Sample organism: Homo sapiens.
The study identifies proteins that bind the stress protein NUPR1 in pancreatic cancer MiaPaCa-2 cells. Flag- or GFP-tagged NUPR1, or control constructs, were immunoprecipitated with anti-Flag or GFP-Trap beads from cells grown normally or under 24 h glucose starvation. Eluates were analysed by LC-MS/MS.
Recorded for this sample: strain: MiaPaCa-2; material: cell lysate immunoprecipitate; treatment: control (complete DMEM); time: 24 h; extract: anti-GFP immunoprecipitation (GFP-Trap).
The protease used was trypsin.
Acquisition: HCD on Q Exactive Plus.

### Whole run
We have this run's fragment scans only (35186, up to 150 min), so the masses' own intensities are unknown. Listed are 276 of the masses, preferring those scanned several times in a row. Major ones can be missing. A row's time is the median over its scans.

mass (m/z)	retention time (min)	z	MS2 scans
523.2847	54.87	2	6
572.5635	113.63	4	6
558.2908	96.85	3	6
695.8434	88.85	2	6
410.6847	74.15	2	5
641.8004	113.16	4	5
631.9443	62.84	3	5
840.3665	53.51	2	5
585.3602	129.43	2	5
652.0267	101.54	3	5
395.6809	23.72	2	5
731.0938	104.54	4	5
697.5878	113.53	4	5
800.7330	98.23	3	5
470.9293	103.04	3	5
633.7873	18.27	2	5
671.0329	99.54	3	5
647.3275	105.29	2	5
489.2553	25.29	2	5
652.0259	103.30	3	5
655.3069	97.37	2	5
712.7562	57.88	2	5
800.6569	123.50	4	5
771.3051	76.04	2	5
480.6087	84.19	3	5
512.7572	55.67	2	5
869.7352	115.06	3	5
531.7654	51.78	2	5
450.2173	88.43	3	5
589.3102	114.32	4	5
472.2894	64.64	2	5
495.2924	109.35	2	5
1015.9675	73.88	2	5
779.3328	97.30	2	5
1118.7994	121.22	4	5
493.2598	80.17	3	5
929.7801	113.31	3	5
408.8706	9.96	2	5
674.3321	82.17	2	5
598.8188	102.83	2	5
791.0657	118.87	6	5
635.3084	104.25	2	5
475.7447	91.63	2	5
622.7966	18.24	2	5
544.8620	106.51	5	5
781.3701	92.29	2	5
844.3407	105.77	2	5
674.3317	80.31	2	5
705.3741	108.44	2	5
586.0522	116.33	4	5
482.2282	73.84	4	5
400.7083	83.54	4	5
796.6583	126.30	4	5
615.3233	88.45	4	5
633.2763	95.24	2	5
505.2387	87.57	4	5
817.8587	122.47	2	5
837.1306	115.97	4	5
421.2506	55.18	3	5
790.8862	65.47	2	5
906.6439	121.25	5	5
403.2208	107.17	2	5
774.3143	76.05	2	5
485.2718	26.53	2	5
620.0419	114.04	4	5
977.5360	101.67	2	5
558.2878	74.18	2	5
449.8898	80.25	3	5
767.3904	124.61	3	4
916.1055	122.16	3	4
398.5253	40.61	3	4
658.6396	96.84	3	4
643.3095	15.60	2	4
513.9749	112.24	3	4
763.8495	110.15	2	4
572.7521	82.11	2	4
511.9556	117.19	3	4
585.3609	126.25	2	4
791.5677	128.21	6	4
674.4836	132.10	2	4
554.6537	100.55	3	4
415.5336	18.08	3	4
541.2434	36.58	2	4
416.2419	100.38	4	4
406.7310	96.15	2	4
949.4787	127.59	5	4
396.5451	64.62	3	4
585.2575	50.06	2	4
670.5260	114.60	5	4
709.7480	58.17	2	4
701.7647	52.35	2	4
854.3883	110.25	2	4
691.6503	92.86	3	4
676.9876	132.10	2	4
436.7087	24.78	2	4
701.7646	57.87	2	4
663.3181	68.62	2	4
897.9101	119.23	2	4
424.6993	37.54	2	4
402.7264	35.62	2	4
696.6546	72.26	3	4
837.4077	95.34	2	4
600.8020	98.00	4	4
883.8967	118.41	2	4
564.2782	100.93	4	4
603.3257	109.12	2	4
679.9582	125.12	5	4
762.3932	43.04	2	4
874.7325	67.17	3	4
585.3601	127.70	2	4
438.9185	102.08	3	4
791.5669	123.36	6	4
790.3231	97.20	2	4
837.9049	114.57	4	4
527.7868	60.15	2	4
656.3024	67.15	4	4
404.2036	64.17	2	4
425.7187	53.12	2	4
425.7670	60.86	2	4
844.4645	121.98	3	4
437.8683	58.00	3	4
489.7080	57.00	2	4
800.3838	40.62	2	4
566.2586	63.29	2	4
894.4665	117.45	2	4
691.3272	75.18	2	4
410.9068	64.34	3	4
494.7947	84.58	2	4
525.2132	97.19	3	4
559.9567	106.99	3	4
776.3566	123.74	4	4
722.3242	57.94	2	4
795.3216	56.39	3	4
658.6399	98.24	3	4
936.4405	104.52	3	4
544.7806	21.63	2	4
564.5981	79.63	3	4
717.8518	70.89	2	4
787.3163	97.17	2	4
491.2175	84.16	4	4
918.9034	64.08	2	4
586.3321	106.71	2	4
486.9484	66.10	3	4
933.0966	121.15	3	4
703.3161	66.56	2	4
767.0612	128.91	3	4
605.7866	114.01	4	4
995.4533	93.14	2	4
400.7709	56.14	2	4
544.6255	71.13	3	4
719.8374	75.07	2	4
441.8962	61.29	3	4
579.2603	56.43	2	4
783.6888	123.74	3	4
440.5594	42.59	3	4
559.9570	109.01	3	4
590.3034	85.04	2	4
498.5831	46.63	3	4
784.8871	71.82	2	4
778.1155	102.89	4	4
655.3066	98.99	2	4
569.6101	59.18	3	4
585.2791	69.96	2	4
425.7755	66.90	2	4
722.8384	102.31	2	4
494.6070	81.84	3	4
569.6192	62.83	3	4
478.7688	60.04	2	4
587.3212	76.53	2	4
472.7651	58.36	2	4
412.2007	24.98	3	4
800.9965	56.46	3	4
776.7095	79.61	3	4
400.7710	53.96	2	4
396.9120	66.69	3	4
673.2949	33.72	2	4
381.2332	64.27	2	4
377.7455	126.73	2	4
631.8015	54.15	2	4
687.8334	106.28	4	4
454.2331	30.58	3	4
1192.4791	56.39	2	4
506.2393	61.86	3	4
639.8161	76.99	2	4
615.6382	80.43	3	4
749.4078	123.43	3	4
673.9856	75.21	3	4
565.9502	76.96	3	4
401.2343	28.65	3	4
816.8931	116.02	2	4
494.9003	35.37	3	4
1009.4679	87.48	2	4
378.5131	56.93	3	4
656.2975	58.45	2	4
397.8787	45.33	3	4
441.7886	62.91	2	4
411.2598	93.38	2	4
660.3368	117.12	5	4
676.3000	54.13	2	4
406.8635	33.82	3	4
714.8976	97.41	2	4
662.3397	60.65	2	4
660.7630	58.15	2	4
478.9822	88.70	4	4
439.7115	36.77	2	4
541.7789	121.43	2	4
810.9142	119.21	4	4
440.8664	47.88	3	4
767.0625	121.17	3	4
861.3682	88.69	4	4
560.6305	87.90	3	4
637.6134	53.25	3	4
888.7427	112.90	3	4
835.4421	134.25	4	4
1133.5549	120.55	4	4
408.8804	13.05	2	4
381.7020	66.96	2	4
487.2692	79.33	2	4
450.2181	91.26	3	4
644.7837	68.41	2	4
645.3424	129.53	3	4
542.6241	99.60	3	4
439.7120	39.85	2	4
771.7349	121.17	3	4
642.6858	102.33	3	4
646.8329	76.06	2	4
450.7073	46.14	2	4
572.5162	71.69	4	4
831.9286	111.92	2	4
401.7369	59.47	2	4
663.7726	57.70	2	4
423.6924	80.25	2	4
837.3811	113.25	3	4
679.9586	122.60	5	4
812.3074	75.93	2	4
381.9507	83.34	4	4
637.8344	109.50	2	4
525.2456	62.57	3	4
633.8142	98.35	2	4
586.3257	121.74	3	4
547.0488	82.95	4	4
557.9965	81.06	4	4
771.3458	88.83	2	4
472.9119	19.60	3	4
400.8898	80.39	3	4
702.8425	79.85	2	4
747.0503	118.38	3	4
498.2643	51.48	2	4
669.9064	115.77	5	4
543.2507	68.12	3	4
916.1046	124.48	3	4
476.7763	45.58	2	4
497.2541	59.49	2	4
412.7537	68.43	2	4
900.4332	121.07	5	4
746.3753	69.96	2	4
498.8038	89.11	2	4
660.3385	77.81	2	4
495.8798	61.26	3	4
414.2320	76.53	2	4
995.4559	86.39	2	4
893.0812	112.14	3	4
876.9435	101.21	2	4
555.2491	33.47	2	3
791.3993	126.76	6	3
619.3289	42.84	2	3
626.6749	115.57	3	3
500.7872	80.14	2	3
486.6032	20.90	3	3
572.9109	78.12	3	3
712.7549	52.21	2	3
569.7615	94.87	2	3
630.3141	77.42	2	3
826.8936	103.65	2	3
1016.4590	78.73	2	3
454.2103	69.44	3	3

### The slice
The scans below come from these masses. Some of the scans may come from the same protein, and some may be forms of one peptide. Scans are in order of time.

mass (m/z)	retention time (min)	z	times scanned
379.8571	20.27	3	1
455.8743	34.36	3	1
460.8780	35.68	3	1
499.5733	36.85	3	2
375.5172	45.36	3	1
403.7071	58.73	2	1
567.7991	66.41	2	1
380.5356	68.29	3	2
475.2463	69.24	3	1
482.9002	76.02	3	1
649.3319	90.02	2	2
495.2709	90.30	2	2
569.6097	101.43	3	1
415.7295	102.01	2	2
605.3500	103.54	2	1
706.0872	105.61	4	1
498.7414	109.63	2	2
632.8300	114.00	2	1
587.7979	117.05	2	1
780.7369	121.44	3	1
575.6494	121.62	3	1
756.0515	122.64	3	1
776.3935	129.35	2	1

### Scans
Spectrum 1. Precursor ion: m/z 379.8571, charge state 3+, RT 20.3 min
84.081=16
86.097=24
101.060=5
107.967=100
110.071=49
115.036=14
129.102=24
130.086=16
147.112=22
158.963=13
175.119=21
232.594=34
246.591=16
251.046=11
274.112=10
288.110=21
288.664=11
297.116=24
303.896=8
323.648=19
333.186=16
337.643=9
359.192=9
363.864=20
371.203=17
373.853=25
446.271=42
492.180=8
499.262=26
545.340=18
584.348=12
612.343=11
Assignments:
Imm-H: 110.071
y4: 446.271
parent-H2O(3+): 373.853
Imm-L/I: 86.097
b5(2+): 297.116
b5-H2O(2+): 288.110
y1: 175.119
y5: 545.340
y3: 333.186
b4(2+): 246.591
b6-H2O(2+): 337.643
b4: 492.180
Candidates: {"HGC[Carbamidomethyl]HTVIASR": 0.99}
From: Peroxisomal 2,4-dienoyl-CoA reductase [(3E)-enoyl-CoA-producing] (DECR2, Q9NUI1)

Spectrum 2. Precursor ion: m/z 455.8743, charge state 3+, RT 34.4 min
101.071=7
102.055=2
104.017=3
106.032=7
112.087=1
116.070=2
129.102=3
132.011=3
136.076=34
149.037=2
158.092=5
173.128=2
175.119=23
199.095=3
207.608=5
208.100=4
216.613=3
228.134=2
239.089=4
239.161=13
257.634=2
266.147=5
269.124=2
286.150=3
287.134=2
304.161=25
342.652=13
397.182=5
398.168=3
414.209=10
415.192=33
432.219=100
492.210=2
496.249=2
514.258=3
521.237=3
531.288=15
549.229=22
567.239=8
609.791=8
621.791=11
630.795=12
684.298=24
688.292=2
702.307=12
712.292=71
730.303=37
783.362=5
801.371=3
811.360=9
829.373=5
Assignments:
y3: 432.219
y3-NH3: 415.192
y2: 304.161
y1: 175.119
y4: 531.288
y3-H2O: 414.209
Imm-Q: 101.071
y1-NH3: 158.092
y3-H2O(2+): 207.608
y4(2+): 266.147
y3-NH3(2+): 208.100
y3(2+): 216.613
y4-NH3: 514.258
y2-H2O: 286.150
Imm-E: 102.055
y4-NH3(2+): 257.634
y2-NH3: 287.134
internal VQ: 228.134
Imm-R-NH3: 112.087
Candidates: {"TGC[Carbamidomethyl]ETVDAVQER isolated at M+1": 0.75}
From: SUN domain-containing protein 1 (SUN1, O94901), if the peptide is right

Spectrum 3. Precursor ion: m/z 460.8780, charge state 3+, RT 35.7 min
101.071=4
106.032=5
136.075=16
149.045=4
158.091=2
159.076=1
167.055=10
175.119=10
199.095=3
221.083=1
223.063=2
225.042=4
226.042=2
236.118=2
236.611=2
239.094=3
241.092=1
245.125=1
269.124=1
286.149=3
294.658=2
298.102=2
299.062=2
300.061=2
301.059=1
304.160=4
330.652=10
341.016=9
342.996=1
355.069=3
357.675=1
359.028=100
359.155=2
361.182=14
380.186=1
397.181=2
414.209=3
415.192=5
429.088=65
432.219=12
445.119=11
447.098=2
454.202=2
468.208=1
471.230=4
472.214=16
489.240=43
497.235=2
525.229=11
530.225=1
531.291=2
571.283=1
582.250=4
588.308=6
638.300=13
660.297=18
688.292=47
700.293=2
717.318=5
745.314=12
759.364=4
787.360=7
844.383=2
Assignments:
y4: 489.240
y4-NH3: 472.214
y3: 361.182
internal FVQG: 432.219
y1: 175.119
y5: 588.308
Imm-Q: 101.071
y2: 304.160
y4-H2O: 471.230
y2-H2O: 286.149
y4-H2O(2+): 236.118
y5(2+): 294.658
y1-NH3: 158.091
y4-NH3(2+): 236.611
y5-NH3: 571.283
y4(2+): 245.125
Candidates: {"DC[Carbamidomethyl]QELFVQGER": 0.75}

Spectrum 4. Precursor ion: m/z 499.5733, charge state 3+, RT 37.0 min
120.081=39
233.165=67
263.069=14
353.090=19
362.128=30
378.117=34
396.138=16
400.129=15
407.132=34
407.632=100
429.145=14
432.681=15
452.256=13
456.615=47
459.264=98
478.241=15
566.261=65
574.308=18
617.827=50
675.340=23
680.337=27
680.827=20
Assignments:
y10(2+): 617.827
Imm-F: 120.081
y11(2+): 675.340
y9(2+): 574.308
parent-CH4SO(3+): 478.241
b2: 263.069
b4-H2O: 429.145
y7(2+): 452.256
Candidates: {"M[Oxidation]DSPFLELWQSK": 0.90}
From: Mechanosensitive cation channel TMEM63A (TMEM63A, O94886)

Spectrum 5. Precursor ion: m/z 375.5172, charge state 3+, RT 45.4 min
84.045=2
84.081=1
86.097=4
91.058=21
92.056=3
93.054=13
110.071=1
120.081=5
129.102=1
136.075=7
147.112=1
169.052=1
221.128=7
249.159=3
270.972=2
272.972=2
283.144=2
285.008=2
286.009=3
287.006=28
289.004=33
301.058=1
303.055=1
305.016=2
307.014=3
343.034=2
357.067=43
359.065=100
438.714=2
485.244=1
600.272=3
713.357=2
Assignments:
Imm-Y: 136.075
a2: 221.128
Imm-F: 120.081
Imm-L/I: 86.097
y5: 600.272
y6: 713.357
y7(2+): 438.714
Imm-K-NH3: 84.081
y4: 485.244
y1: 147.112
Imm-H: 110.071
y1-H2O: 129.102
Candidates: {"TFYIDHNSK": 0.90}
From: E3 ubiquitin-protein ligase NEDD4-like (NEDD4L, Q96PU5)

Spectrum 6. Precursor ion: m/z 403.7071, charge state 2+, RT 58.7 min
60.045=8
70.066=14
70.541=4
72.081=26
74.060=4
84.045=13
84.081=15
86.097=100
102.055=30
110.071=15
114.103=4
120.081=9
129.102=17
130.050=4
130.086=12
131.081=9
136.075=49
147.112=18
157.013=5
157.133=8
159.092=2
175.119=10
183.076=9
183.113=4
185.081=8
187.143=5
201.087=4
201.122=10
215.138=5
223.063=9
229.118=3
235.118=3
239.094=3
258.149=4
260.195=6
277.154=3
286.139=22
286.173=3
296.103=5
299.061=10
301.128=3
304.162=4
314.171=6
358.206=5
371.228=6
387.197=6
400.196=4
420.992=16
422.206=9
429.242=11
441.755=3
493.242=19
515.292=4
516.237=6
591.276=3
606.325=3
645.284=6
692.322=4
Assignments:
Imm-L/I: 86.097
a1: 102.055
y4: 493.242
y1: 147.112
y1-H2O: 129.102
Imm-K-NH3: 84.081
Imm-E-H2O: 84.045
y1-NH3: 130.086
y4-CH4SO: 429.242
b2-H2O: 183.076
b3: 314.171
b2: 201.087
y5: 606.325
a3: 286.173
Candidates: {"EALQAM[Oxidation]K": 0.80}
From: Kazrin (KAZN, Q674X7) (or a close relative), if the peptide is right

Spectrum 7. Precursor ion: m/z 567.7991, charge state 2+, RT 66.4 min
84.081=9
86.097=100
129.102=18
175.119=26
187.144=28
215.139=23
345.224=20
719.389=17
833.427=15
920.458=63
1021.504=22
Assignments:
Imm-L/I: 86.097
y8: 920.458
a2: 187.144
y1: 175.119
b2: 215.139
y9: 1021.504
y3: 345.224
y6: 719.389
y7: 833.427
Candidates: {"ITSNC[Carbamidomethyl]TIGLR": 0.99}
From: Ubiquitin carboxyl-terminal hydrolase 22 (USP22, Q9UPT9)

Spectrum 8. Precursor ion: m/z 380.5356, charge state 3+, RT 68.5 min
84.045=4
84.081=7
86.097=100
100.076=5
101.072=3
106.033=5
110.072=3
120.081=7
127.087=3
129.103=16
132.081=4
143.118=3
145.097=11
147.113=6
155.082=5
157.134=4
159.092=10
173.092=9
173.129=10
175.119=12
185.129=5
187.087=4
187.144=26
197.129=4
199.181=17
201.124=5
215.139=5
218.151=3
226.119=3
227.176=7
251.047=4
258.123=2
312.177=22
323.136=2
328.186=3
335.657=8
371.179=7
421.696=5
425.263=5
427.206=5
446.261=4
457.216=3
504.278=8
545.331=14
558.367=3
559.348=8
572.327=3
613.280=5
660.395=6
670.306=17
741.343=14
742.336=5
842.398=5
Assignments:
Imm-L/I: 86.097
y2: 312.177
a2: 199.181
y5: 670.306
y6: 741.343
y1: 175.119
internal AT-CO: 145.097
Imm-W: 159.092
internal AT: 173.092
y5(2+): 335.657
y6(2+): 371.179
b2: 227.176
y4: 613.280
y7: 842.398
internal AT-H2O: 155.082
y7(2+): 421.696
y3: 427.206
internal LA: 185.129
internal LA-CO: 157.134
Imm-H: 110.072
y8(2+): 457.216
Candidates: {"ILATAGWDHR": 0.99}
From: Guanine nucleotide-binding protein subunit beta-like protein 1 (GNB1L, Q9BYB4)

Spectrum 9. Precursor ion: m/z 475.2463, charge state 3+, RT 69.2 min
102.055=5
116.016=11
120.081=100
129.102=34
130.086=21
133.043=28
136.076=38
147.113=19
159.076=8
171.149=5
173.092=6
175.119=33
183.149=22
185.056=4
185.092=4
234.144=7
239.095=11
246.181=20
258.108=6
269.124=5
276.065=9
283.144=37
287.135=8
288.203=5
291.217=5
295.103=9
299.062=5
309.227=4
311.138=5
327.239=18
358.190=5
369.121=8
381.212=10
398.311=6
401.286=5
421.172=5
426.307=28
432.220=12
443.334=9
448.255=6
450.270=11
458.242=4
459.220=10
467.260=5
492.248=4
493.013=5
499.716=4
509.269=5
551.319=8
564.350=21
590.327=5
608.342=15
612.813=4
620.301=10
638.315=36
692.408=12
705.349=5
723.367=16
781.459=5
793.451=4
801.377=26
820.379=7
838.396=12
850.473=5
Assignments:
Imm-F: 120.081
y1-H2O: 129.102
Imm-C(cam): 133.043
b4: 426.307
y1-NH3: 130.086
y2: 246.181
y1: 147.113
b3: 327.239
y7: 723.367
y6: 608.342
y8: 838.396
y4: 450.270
y5: 551.319
y8-H2O: 820.379
a4: 398.311
y6-H2O: 590.327
b3-H2O: 309.227
internal VVVC[Carbamidomethyl]: 458.242
y9(2+): 499.716
Candidates: {"KVVVC[Carbamidomethyl]DN[Deamidated]GTGFVK": 0.99}
From: Actin-related protein 2 (ACTR2, P61160)

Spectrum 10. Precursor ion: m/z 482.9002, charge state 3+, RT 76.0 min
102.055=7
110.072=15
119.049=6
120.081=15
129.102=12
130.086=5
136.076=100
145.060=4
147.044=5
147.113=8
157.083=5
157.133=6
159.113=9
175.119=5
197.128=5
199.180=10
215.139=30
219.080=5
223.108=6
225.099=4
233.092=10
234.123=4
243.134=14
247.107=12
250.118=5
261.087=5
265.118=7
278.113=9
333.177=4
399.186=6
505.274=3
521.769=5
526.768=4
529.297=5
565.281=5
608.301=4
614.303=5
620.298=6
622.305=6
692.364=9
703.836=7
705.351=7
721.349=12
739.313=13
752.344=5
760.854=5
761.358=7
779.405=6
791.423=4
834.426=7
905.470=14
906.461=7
Assignments:
Imm-Y: 136.076
Imm-F: 120.081
y8: 905.470
y6: 721.349
y7: 834.426
y5: 620.298
y1: 175.119
y10(2+): 608.301
b2: 145.060
y9(2+): 526.768
y4: 505.274
Candidates: {"SGSYFALTDDSKR": 0.99}
From: tRNA (guanine-N(7)-)-methyltransferase non-catalytic subunit WDR4 (WDR4, P57081)

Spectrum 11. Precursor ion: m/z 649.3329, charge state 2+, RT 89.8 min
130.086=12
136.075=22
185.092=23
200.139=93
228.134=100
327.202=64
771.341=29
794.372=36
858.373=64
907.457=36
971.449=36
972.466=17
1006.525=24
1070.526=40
Assignments:
b2: 228.134
a2: 200.139
b3: 327.202
y8: 858.373
y10: 1070.526
y9-CH4SO: 907.457
y8-CH4SO: 794.372
y9: 971.449
y7: 771.341
y10-CH4SO: 1006.525
Candidates: {"NIVLSGGSTM[Oxidation]FR": 0.90}
From: Actin-related protein 3 (ACTR3, P61158)

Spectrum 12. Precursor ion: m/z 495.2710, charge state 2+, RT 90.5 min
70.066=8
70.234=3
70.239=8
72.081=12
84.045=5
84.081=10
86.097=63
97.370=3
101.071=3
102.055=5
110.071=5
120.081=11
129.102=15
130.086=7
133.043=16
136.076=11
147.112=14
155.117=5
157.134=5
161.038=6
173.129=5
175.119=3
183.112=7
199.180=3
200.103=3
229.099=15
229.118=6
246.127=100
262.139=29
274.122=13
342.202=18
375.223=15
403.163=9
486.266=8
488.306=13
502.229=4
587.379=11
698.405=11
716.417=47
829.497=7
Assignments:
a2: 246.127
Imm-L/I: 86.097
y6: 716.417
y2: 262.139
internal IEV: 342.202
a1: 133.043
y1-H2O: 129.102
y3: 375.223
y1: 147.112
b2: 274.122
y4: 488.306
Imm-V: 72.081
y6-H2O: 698.405
y5: 587.379
Imm-K-NH3: 84.081
b3: 403.163
parent-H2O(2+): 486.266
y1-NH3: 130.086
y7: 829.497
internal EV: 229.118
Imm-E: 102.055
Imm-E-H2O: 84.045
b4: 502.229
Candidates: {"C[Carbamidomethyl]IEVLIDK": 0.99}
From: Cullin-2 (CUL2, Q13617)

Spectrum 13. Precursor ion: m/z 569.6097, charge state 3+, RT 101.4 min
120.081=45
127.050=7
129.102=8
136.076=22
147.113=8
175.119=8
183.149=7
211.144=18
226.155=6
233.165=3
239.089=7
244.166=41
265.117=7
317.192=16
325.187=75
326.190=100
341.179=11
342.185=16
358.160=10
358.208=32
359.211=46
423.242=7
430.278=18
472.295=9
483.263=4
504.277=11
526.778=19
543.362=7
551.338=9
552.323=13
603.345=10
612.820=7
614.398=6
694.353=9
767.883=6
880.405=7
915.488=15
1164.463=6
Assignments:
Imm-F: 120.081
Imm-Y: 136.076
y10(2+): 526.778
y4: 430.278
y3: 317.192
y9: 915.488
y13(2+): 694.353
y1: 175.119
y12(2+): 612.820
y5: 543.362
b11: 1164.463
y6: 614.398
y14(2+): 767.883
Candidates: {"GDFYTAHGEDALLAAR": 0.99}
From: DNA mismatch repair protein Msh2 (MSH2, P43246)

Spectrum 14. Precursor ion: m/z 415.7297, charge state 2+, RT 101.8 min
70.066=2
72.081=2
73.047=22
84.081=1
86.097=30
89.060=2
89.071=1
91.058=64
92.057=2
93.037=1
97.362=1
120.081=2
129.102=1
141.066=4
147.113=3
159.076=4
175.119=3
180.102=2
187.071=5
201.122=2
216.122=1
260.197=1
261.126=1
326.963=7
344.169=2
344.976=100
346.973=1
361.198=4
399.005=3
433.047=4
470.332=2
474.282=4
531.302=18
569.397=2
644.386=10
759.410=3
Assignments:
Imm-L/I: 86.097
y4: 531.302
y5: 644.386
b2: 187.071
a2: 159.076
y2: 361.198
y3: 474.282
y1: 175.119
y6: 759.410
y2-NH3: 344.169
Candidates: {"ADLGLWR": 0.99}
From: E3 ubiquitin-protein ligase TRIP12 (TRIP12, Q14669)

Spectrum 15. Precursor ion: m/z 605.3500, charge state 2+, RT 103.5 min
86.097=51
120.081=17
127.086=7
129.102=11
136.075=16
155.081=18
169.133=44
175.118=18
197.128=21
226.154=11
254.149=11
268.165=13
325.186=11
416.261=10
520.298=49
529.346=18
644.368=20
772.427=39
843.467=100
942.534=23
Assignments:
y7: 843.467
Imm-L/I: 86.097
y9(2+): 520.298
internal PV-CO: 169.133
y6: 772.427
y8: 942.534
internal PV: 197.128
y5: 644.368
y4: 529.346
y1: 175.118
internal GP: 155.081
b3: 268.165
internal GPV: 254.149
internal GPVA: 325.186
y3: 416.261
internal GP-CO: 127.086
Candidates: {"IGPVAQDLLQR": 0.99}
From: Ribosomal protein S6 kinase alpha-4 (RPS6KA4, O75676)

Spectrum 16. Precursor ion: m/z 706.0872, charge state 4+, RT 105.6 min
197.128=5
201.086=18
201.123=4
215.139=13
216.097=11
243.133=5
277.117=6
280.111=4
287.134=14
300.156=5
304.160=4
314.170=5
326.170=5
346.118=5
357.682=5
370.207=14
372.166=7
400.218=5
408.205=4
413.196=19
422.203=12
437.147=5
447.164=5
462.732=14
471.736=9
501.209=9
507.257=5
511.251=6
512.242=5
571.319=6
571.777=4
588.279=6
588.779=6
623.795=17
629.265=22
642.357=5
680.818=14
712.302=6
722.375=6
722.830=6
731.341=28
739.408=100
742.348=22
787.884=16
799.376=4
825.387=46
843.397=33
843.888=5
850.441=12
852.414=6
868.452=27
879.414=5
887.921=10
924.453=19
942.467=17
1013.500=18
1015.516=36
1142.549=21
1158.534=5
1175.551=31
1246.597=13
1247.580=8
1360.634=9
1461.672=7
Assignments: no ion series assigned
Candidates: no confident match

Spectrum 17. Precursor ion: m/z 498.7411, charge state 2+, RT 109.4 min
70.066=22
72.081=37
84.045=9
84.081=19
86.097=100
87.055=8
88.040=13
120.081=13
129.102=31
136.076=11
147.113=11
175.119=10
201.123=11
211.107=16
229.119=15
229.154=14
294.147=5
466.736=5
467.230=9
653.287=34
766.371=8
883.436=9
Assignments: no ion series assigned
Candidates: unidentified

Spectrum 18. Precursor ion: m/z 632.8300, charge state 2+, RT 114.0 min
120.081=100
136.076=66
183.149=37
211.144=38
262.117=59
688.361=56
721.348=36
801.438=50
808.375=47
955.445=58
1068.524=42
Assignments:
Imm-F: 120.081
internal NF: 262.117
y8: 955.445
y7: 808.375
y9: 1068.524
internal PL: 211.144
internal PL-CO: 183.149
y6: 721.348
Candidates: {"VPLFSPNFSEK": 0.90}
From: Zinc phosphodiesterase ELAC protein 2 (ELAC2, Q9BQ52)

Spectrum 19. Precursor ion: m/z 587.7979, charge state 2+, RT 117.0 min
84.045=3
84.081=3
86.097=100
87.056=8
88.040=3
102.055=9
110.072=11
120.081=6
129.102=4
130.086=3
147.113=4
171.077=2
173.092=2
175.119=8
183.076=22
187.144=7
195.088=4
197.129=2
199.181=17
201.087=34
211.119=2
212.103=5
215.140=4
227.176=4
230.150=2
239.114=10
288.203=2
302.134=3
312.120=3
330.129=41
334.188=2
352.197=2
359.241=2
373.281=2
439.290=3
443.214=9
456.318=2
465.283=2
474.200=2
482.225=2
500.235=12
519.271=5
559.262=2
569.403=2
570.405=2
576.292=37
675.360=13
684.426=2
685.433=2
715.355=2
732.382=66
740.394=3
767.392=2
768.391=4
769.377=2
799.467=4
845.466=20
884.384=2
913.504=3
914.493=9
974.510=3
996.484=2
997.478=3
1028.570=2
Assignments:
Imm-L/I: 86.097
y6: 732.382
b3: 330.129
b2: 201.087
b2-H2O: 183.076
y7: 845.466
internal EELQ: 500.235
Imm-E: 102.055
b4: 443.214
y1: 147.113
y1-H2O: 129.102
a3: 302.134
Imm-K-NH3: 84.081
Imm-E-H2O: 84.045
y8: 974.510
y1-NH3: 130.086
b3-H2O: 312.120
y6-NH3: 715.355
a2: 173.092
Candidates: {"AEELQEAKEK": 0.70}
From: Intraflagellar transport protein 81 homolog (IFT81, Q8WYA0), if the peptide is right

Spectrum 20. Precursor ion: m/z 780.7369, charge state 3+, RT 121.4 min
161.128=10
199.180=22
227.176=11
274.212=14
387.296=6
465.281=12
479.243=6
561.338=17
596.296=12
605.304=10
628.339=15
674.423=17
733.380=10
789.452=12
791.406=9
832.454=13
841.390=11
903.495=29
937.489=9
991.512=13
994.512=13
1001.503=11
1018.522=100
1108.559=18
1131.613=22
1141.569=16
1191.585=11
Assignments:
y8: 1018.522
y7: 903.495
a2: 199.180
y9: 1131.613
b10: 1108.559
y4: 561.338
y5: 674.423
b9: 994.512
y6: 789.452
b4: 465.281
b11-H2O(2+): 596.296
b11-H2O: 1191.585
b2: 227.176
y8-NH3: 1001.503
b11(2+): 605.304
b8: 937.489
Candidates: {"IITHPNFNGNTLDNDIM[Carbamidomethyl]LIK": 0.50, "IITHPNFNGNTLDNDIMLIK[Carbamidomethyl]": 0.10}
The doubt is over which residue is modified.
From: Trypsin (P00761, Sus scrofa), a common contaminant, if the peptide is right

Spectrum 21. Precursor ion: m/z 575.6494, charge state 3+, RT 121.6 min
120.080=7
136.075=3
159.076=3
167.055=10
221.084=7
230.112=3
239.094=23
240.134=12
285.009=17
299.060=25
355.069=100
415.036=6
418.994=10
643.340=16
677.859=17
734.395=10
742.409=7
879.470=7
Assignments:
y11(2+): 677.859
y5: 643.340
b3-H2O: 240.134
y12(2+): 734.395
y7: 879.470
y6: 742.409
Imm-F: 120.080
b2: 159.076
Candidates: {"ASVITQVFHVPLEER": 0.90}
From: Vigilin (HDLBP, Q00341)

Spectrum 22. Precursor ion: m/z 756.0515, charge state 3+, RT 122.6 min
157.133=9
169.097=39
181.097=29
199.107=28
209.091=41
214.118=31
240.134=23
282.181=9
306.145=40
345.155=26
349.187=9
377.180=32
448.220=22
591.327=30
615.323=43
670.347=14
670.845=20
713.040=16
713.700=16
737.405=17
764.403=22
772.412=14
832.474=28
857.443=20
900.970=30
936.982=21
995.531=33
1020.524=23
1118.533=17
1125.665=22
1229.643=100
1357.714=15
Assignments:
y10: 1229.643
y10(2+): 615.323
b2-H2O: 209.091
b3-H2O: 306.145
internal PA: 169.097
y8: 995.531
b4-H2O: 377.180
y15(2+): 900.970
y5: 591.327
y7: 832.474
a2: 199.107
internal ASW: 345.155
internal PAA: 240.134
y18(2+): 1020.524
y13(2+): 764.403
b5-H2O: 448.220
y11-NH3(2+): 670.845
y14(2+): 857.443
y19(3+): 713.040
y11: 1357.714
y11-H2O(2+): 670.347
Candidates: {"EPPAASWAVQPHYQLPTAFR": 0.90}
From: Xaa-Arg dipeptidase (PM20D2, Q8IYS1)

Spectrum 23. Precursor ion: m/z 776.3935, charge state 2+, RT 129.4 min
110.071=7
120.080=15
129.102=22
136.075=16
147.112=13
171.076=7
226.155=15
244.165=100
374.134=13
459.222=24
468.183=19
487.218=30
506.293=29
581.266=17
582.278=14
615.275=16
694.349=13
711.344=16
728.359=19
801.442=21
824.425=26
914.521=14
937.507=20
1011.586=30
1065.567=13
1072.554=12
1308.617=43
Assignments:
y2: 244.165
b11: 1308.617
b4: 487.218
y7: 824.425
a4: 459.222
y1-H2O: 129.102
y8: 937.507
b6: 728.359
internal THND: 468.183
b5: 615.275
y6: 711.344
y2-H2O: 226.155
Imm-F: 120.080
y1: 147.112
b3: 374.134
y9: 1065.567
Imm-H: 110.071
Candidates: {"[Gln->pyro-Glu]-QFDIQLLTHNDPK": 0.99}
From: Glutamate--cysteine ligase regulatory subunit (GCLM, P48507)

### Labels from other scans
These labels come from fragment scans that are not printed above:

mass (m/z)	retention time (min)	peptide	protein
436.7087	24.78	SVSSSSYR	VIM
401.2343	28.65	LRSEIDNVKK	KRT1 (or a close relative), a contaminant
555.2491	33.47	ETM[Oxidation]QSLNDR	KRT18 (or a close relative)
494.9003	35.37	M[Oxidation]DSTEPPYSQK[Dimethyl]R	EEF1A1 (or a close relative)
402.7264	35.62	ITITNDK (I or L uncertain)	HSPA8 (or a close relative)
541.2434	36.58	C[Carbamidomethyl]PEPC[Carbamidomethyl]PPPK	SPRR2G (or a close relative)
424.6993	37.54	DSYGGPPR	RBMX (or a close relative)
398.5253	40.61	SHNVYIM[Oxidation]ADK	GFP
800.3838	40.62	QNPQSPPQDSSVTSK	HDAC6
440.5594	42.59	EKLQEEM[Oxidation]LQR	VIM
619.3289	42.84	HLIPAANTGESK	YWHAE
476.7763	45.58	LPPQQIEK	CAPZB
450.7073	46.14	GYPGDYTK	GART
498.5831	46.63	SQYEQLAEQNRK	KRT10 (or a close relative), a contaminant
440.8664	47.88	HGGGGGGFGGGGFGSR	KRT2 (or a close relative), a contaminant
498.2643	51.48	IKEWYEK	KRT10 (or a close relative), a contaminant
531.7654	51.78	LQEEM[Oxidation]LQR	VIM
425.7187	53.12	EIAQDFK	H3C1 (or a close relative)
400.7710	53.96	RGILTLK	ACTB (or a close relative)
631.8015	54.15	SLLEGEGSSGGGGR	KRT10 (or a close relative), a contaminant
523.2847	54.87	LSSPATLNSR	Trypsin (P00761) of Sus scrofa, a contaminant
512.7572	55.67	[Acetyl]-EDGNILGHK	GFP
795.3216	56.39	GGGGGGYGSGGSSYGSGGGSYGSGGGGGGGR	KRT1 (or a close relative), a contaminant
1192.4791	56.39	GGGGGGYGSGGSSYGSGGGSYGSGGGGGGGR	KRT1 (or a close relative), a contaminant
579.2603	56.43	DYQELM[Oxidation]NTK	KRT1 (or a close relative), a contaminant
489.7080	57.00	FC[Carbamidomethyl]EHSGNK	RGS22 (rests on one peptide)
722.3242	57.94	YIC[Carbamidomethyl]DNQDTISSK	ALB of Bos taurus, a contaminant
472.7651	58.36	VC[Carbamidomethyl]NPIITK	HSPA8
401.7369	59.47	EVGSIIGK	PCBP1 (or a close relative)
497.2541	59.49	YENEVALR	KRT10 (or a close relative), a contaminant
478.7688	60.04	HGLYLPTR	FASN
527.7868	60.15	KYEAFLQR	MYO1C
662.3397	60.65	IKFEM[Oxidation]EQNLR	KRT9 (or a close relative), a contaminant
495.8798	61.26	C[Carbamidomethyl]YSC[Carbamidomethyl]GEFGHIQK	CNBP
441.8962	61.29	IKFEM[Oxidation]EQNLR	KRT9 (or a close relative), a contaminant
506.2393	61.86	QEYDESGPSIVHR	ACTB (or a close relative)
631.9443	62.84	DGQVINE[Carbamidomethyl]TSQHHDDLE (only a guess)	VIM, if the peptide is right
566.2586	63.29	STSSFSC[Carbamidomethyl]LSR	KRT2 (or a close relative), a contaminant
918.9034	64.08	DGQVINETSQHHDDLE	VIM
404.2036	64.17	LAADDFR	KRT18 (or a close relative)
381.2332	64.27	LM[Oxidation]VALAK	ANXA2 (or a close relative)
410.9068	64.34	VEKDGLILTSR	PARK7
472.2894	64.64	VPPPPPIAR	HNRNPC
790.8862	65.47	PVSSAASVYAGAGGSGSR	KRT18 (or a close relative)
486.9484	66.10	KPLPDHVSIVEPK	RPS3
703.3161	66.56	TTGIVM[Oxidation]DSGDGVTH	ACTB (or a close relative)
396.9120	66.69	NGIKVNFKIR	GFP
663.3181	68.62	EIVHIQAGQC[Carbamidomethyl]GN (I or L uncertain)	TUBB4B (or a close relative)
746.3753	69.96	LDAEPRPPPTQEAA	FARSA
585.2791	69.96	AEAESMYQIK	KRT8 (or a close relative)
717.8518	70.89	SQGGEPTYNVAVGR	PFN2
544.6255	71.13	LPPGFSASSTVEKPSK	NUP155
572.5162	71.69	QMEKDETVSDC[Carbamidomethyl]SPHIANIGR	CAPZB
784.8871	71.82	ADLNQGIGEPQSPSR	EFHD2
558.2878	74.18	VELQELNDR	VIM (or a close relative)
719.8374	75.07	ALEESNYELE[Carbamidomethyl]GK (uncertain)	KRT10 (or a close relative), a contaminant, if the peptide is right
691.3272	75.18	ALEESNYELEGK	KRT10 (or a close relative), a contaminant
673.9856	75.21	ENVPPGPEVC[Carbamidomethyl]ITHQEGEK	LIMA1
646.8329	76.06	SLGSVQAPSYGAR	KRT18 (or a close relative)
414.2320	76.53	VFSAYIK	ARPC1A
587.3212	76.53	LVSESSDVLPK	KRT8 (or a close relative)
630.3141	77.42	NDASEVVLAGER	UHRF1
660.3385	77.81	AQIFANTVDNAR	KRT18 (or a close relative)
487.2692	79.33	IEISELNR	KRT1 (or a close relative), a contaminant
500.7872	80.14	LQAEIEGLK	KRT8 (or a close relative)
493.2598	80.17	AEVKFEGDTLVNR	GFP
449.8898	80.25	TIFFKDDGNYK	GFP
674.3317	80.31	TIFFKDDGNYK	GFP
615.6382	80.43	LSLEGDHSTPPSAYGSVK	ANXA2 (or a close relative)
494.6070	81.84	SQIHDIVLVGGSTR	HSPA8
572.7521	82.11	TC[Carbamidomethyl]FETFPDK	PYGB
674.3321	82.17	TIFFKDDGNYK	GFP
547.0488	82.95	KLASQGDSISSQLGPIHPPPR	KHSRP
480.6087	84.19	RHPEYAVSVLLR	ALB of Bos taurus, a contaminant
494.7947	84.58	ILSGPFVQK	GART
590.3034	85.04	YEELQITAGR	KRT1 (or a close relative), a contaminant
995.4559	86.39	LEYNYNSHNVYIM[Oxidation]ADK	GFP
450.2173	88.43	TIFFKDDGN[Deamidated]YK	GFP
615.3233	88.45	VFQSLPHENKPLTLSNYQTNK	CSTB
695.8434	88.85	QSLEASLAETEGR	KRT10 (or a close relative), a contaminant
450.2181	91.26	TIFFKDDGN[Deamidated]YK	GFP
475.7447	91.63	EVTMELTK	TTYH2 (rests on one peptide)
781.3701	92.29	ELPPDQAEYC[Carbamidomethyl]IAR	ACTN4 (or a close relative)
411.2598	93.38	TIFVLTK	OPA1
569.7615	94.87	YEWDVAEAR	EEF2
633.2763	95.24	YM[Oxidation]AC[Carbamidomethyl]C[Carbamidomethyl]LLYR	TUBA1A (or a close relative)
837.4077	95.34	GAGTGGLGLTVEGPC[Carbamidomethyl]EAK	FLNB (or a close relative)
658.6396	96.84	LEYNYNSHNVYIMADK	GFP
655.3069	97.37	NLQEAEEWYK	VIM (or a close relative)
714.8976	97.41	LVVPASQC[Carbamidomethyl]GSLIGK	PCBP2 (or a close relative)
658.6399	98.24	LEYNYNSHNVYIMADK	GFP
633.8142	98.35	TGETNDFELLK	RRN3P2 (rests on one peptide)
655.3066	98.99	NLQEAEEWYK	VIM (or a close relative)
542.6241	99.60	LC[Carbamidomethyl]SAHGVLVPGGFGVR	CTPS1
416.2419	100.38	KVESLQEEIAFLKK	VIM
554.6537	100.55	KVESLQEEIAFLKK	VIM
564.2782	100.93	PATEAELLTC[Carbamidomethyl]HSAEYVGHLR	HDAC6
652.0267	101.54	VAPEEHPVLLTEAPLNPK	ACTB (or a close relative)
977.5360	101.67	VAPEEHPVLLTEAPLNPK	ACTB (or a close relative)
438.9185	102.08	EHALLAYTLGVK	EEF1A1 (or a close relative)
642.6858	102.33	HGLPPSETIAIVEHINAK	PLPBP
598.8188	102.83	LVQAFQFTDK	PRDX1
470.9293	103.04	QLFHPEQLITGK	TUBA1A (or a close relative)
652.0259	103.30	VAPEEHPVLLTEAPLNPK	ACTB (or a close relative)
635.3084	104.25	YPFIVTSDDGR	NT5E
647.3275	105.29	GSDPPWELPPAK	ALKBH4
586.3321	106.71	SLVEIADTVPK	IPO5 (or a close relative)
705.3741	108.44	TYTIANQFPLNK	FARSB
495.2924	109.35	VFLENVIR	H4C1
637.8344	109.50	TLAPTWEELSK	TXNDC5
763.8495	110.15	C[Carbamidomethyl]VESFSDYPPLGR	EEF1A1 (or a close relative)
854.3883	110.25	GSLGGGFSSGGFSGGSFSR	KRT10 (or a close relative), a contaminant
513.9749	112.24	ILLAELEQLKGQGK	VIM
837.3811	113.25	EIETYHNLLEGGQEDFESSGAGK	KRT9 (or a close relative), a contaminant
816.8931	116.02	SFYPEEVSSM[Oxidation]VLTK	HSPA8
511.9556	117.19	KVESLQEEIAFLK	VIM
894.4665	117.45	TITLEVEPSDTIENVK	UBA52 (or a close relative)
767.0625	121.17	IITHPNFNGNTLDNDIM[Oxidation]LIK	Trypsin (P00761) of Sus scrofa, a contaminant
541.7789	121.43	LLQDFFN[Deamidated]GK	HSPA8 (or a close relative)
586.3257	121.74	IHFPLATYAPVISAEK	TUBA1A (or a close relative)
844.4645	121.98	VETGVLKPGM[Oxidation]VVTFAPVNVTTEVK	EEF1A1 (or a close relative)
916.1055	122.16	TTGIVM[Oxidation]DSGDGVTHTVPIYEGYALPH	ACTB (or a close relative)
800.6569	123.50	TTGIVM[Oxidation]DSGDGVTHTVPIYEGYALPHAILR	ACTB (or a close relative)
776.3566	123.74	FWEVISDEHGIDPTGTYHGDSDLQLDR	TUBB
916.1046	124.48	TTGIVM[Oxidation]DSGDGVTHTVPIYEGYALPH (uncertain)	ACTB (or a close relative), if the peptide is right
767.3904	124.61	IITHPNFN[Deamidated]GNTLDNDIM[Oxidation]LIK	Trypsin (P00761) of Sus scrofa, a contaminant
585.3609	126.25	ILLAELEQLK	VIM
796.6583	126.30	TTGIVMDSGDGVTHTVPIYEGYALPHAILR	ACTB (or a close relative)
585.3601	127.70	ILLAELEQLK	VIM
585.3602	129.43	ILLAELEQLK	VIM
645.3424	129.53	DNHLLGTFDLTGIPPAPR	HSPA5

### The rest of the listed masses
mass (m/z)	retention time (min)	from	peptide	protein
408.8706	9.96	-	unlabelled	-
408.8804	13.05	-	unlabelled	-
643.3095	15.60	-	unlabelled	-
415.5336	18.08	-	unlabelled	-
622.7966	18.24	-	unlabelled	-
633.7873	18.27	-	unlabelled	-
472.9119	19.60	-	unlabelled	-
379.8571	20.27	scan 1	HGC[Carbamidomethyl]HTVIASR	DECR2
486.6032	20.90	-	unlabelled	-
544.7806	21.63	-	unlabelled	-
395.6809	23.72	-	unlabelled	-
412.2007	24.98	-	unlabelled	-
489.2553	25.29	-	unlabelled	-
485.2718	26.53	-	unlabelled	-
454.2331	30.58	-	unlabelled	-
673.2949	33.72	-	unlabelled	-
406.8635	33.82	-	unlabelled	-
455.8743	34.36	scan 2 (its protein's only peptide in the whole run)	TGC[Carbamidomethyl]ETVDAVQER isolated at M+1 (uncertain)	SUN1, if the peptide is right (rests on one peptide)
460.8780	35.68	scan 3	DC[Carbamidomethyl]QELFVQGER (uncertain)	-
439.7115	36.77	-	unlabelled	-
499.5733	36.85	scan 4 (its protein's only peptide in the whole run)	M[Oxidation]DSPFLELWQSK	TMEM63A (rests on one peptide)
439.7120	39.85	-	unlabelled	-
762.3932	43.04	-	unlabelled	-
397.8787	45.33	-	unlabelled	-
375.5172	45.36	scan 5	TFYIDHNSK	NEDD4L
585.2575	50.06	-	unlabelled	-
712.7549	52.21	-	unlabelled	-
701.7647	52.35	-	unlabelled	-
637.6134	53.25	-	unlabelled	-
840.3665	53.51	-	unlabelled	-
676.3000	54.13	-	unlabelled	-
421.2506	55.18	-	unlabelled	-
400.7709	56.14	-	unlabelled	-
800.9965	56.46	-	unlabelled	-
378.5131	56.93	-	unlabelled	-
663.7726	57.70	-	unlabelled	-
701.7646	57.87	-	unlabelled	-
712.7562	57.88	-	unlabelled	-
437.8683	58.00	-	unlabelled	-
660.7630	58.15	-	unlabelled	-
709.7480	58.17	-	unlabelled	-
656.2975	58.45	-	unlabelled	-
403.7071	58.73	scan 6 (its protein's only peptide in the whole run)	EALQAM[Oxidation]K (uncertain)	KAZN (or a close relative), if the peptide is right (rests on one peptide)
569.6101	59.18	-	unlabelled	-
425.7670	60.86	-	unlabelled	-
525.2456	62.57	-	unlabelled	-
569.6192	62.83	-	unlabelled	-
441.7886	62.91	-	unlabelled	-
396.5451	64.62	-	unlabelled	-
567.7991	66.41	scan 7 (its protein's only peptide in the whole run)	ITSNC[Carbamidomethyl]TIGLR	USP22 (rests on one peptide)
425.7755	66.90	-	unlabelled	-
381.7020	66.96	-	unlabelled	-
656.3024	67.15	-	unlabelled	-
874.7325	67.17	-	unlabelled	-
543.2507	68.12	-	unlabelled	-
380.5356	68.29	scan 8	ILATAGWDHR	GNB1L
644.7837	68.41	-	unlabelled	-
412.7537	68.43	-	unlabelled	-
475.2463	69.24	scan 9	KVVVC[Carbamidomethyl]DN[Deamidated]GTGFVK	ACTR2
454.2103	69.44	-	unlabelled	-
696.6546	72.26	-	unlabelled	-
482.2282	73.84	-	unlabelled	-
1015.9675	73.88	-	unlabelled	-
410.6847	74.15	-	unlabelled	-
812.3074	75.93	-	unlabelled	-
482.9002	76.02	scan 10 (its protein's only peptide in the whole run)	SGSYFALTDDSKR	WDR4 (rests on one peptide)
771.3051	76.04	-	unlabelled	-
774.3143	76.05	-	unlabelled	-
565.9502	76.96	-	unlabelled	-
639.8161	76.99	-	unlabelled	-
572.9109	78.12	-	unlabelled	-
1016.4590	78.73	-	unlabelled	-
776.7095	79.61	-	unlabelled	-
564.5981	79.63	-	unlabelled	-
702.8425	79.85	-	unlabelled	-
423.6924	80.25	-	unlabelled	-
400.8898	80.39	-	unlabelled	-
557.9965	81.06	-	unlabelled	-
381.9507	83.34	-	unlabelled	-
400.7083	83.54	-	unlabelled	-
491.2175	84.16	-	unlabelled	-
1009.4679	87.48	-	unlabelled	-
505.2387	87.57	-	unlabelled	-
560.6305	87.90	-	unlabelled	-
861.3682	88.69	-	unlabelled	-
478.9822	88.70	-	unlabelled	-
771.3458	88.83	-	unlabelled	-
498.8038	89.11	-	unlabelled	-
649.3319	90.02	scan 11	NIVLSGGSTM[Oxidation]FR	ACTR3
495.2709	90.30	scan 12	C[Carbamidomethyl]IEVLIDK	CUL2
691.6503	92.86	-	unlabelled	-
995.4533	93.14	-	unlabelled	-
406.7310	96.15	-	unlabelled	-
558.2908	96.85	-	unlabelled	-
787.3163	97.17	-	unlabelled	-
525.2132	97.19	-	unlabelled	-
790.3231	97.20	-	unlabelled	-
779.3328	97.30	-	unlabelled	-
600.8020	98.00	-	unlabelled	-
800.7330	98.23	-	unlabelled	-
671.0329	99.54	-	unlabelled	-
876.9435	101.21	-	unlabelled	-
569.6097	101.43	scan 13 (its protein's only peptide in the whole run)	GDFYTAHGEDALLAAR	MSH2 (rests on one peptide)
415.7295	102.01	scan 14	ADLGLWR	TRIP12
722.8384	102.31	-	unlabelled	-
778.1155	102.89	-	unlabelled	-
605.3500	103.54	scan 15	IGPVAQDLLQR	RPS6KA4
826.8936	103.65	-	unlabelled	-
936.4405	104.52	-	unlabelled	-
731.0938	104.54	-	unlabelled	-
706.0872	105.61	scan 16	unlabelled	-
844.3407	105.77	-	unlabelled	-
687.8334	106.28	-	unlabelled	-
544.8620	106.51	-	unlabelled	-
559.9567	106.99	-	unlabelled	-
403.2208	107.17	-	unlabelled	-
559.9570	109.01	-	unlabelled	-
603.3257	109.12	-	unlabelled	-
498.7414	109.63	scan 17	unlabelled	-
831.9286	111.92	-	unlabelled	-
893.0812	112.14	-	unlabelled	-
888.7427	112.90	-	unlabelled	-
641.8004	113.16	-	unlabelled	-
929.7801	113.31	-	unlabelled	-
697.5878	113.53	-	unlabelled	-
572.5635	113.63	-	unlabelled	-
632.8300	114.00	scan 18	VPLFSPNFSEK	ELAC2
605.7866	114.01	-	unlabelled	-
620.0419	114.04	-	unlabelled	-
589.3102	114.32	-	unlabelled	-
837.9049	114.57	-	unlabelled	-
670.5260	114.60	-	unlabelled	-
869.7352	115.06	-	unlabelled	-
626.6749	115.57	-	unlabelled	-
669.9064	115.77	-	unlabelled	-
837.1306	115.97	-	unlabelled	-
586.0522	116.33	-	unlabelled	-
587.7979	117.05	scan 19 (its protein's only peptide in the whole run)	AEELQEAKEK (uncertain)	IFT81, if the peptide is right (rests on one peptide)
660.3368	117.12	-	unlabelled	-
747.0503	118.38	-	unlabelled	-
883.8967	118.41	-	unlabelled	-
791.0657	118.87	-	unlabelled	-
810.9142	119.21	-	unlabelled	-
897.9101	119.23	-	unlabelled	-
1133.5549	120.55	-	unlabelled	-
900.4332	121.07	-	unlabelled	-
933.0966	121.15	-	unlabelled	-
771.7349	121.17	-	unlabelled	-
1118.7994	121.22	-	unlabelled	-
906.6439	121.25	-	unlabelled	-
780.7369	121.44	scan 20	IITHPNFNGNTLDNDIM[Carbamidomethyl]LIK (uncertain)	Trypsin (P00761) of Sus scrofa, a contaminant, if the peptide is right
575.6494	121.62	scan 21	ASVITQVFHVPLEER	HDLBP
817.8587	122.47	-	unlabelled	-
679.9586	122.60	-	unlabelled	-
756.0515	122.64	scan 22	EPPAASWAVQPHYQLPTAFR	PM20D2
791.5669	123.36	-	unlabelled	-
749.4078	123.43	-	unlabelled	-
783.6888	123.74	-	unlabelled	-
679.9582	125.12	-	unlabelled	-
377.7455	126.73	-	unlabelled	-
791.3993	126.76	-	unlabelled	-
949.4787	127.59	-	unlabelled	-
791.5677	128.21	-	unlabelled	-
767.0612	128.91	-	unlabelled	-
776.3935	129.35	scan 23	[Gln->pyro-Glu]-QFDIQLLTHNDPK	GCLM
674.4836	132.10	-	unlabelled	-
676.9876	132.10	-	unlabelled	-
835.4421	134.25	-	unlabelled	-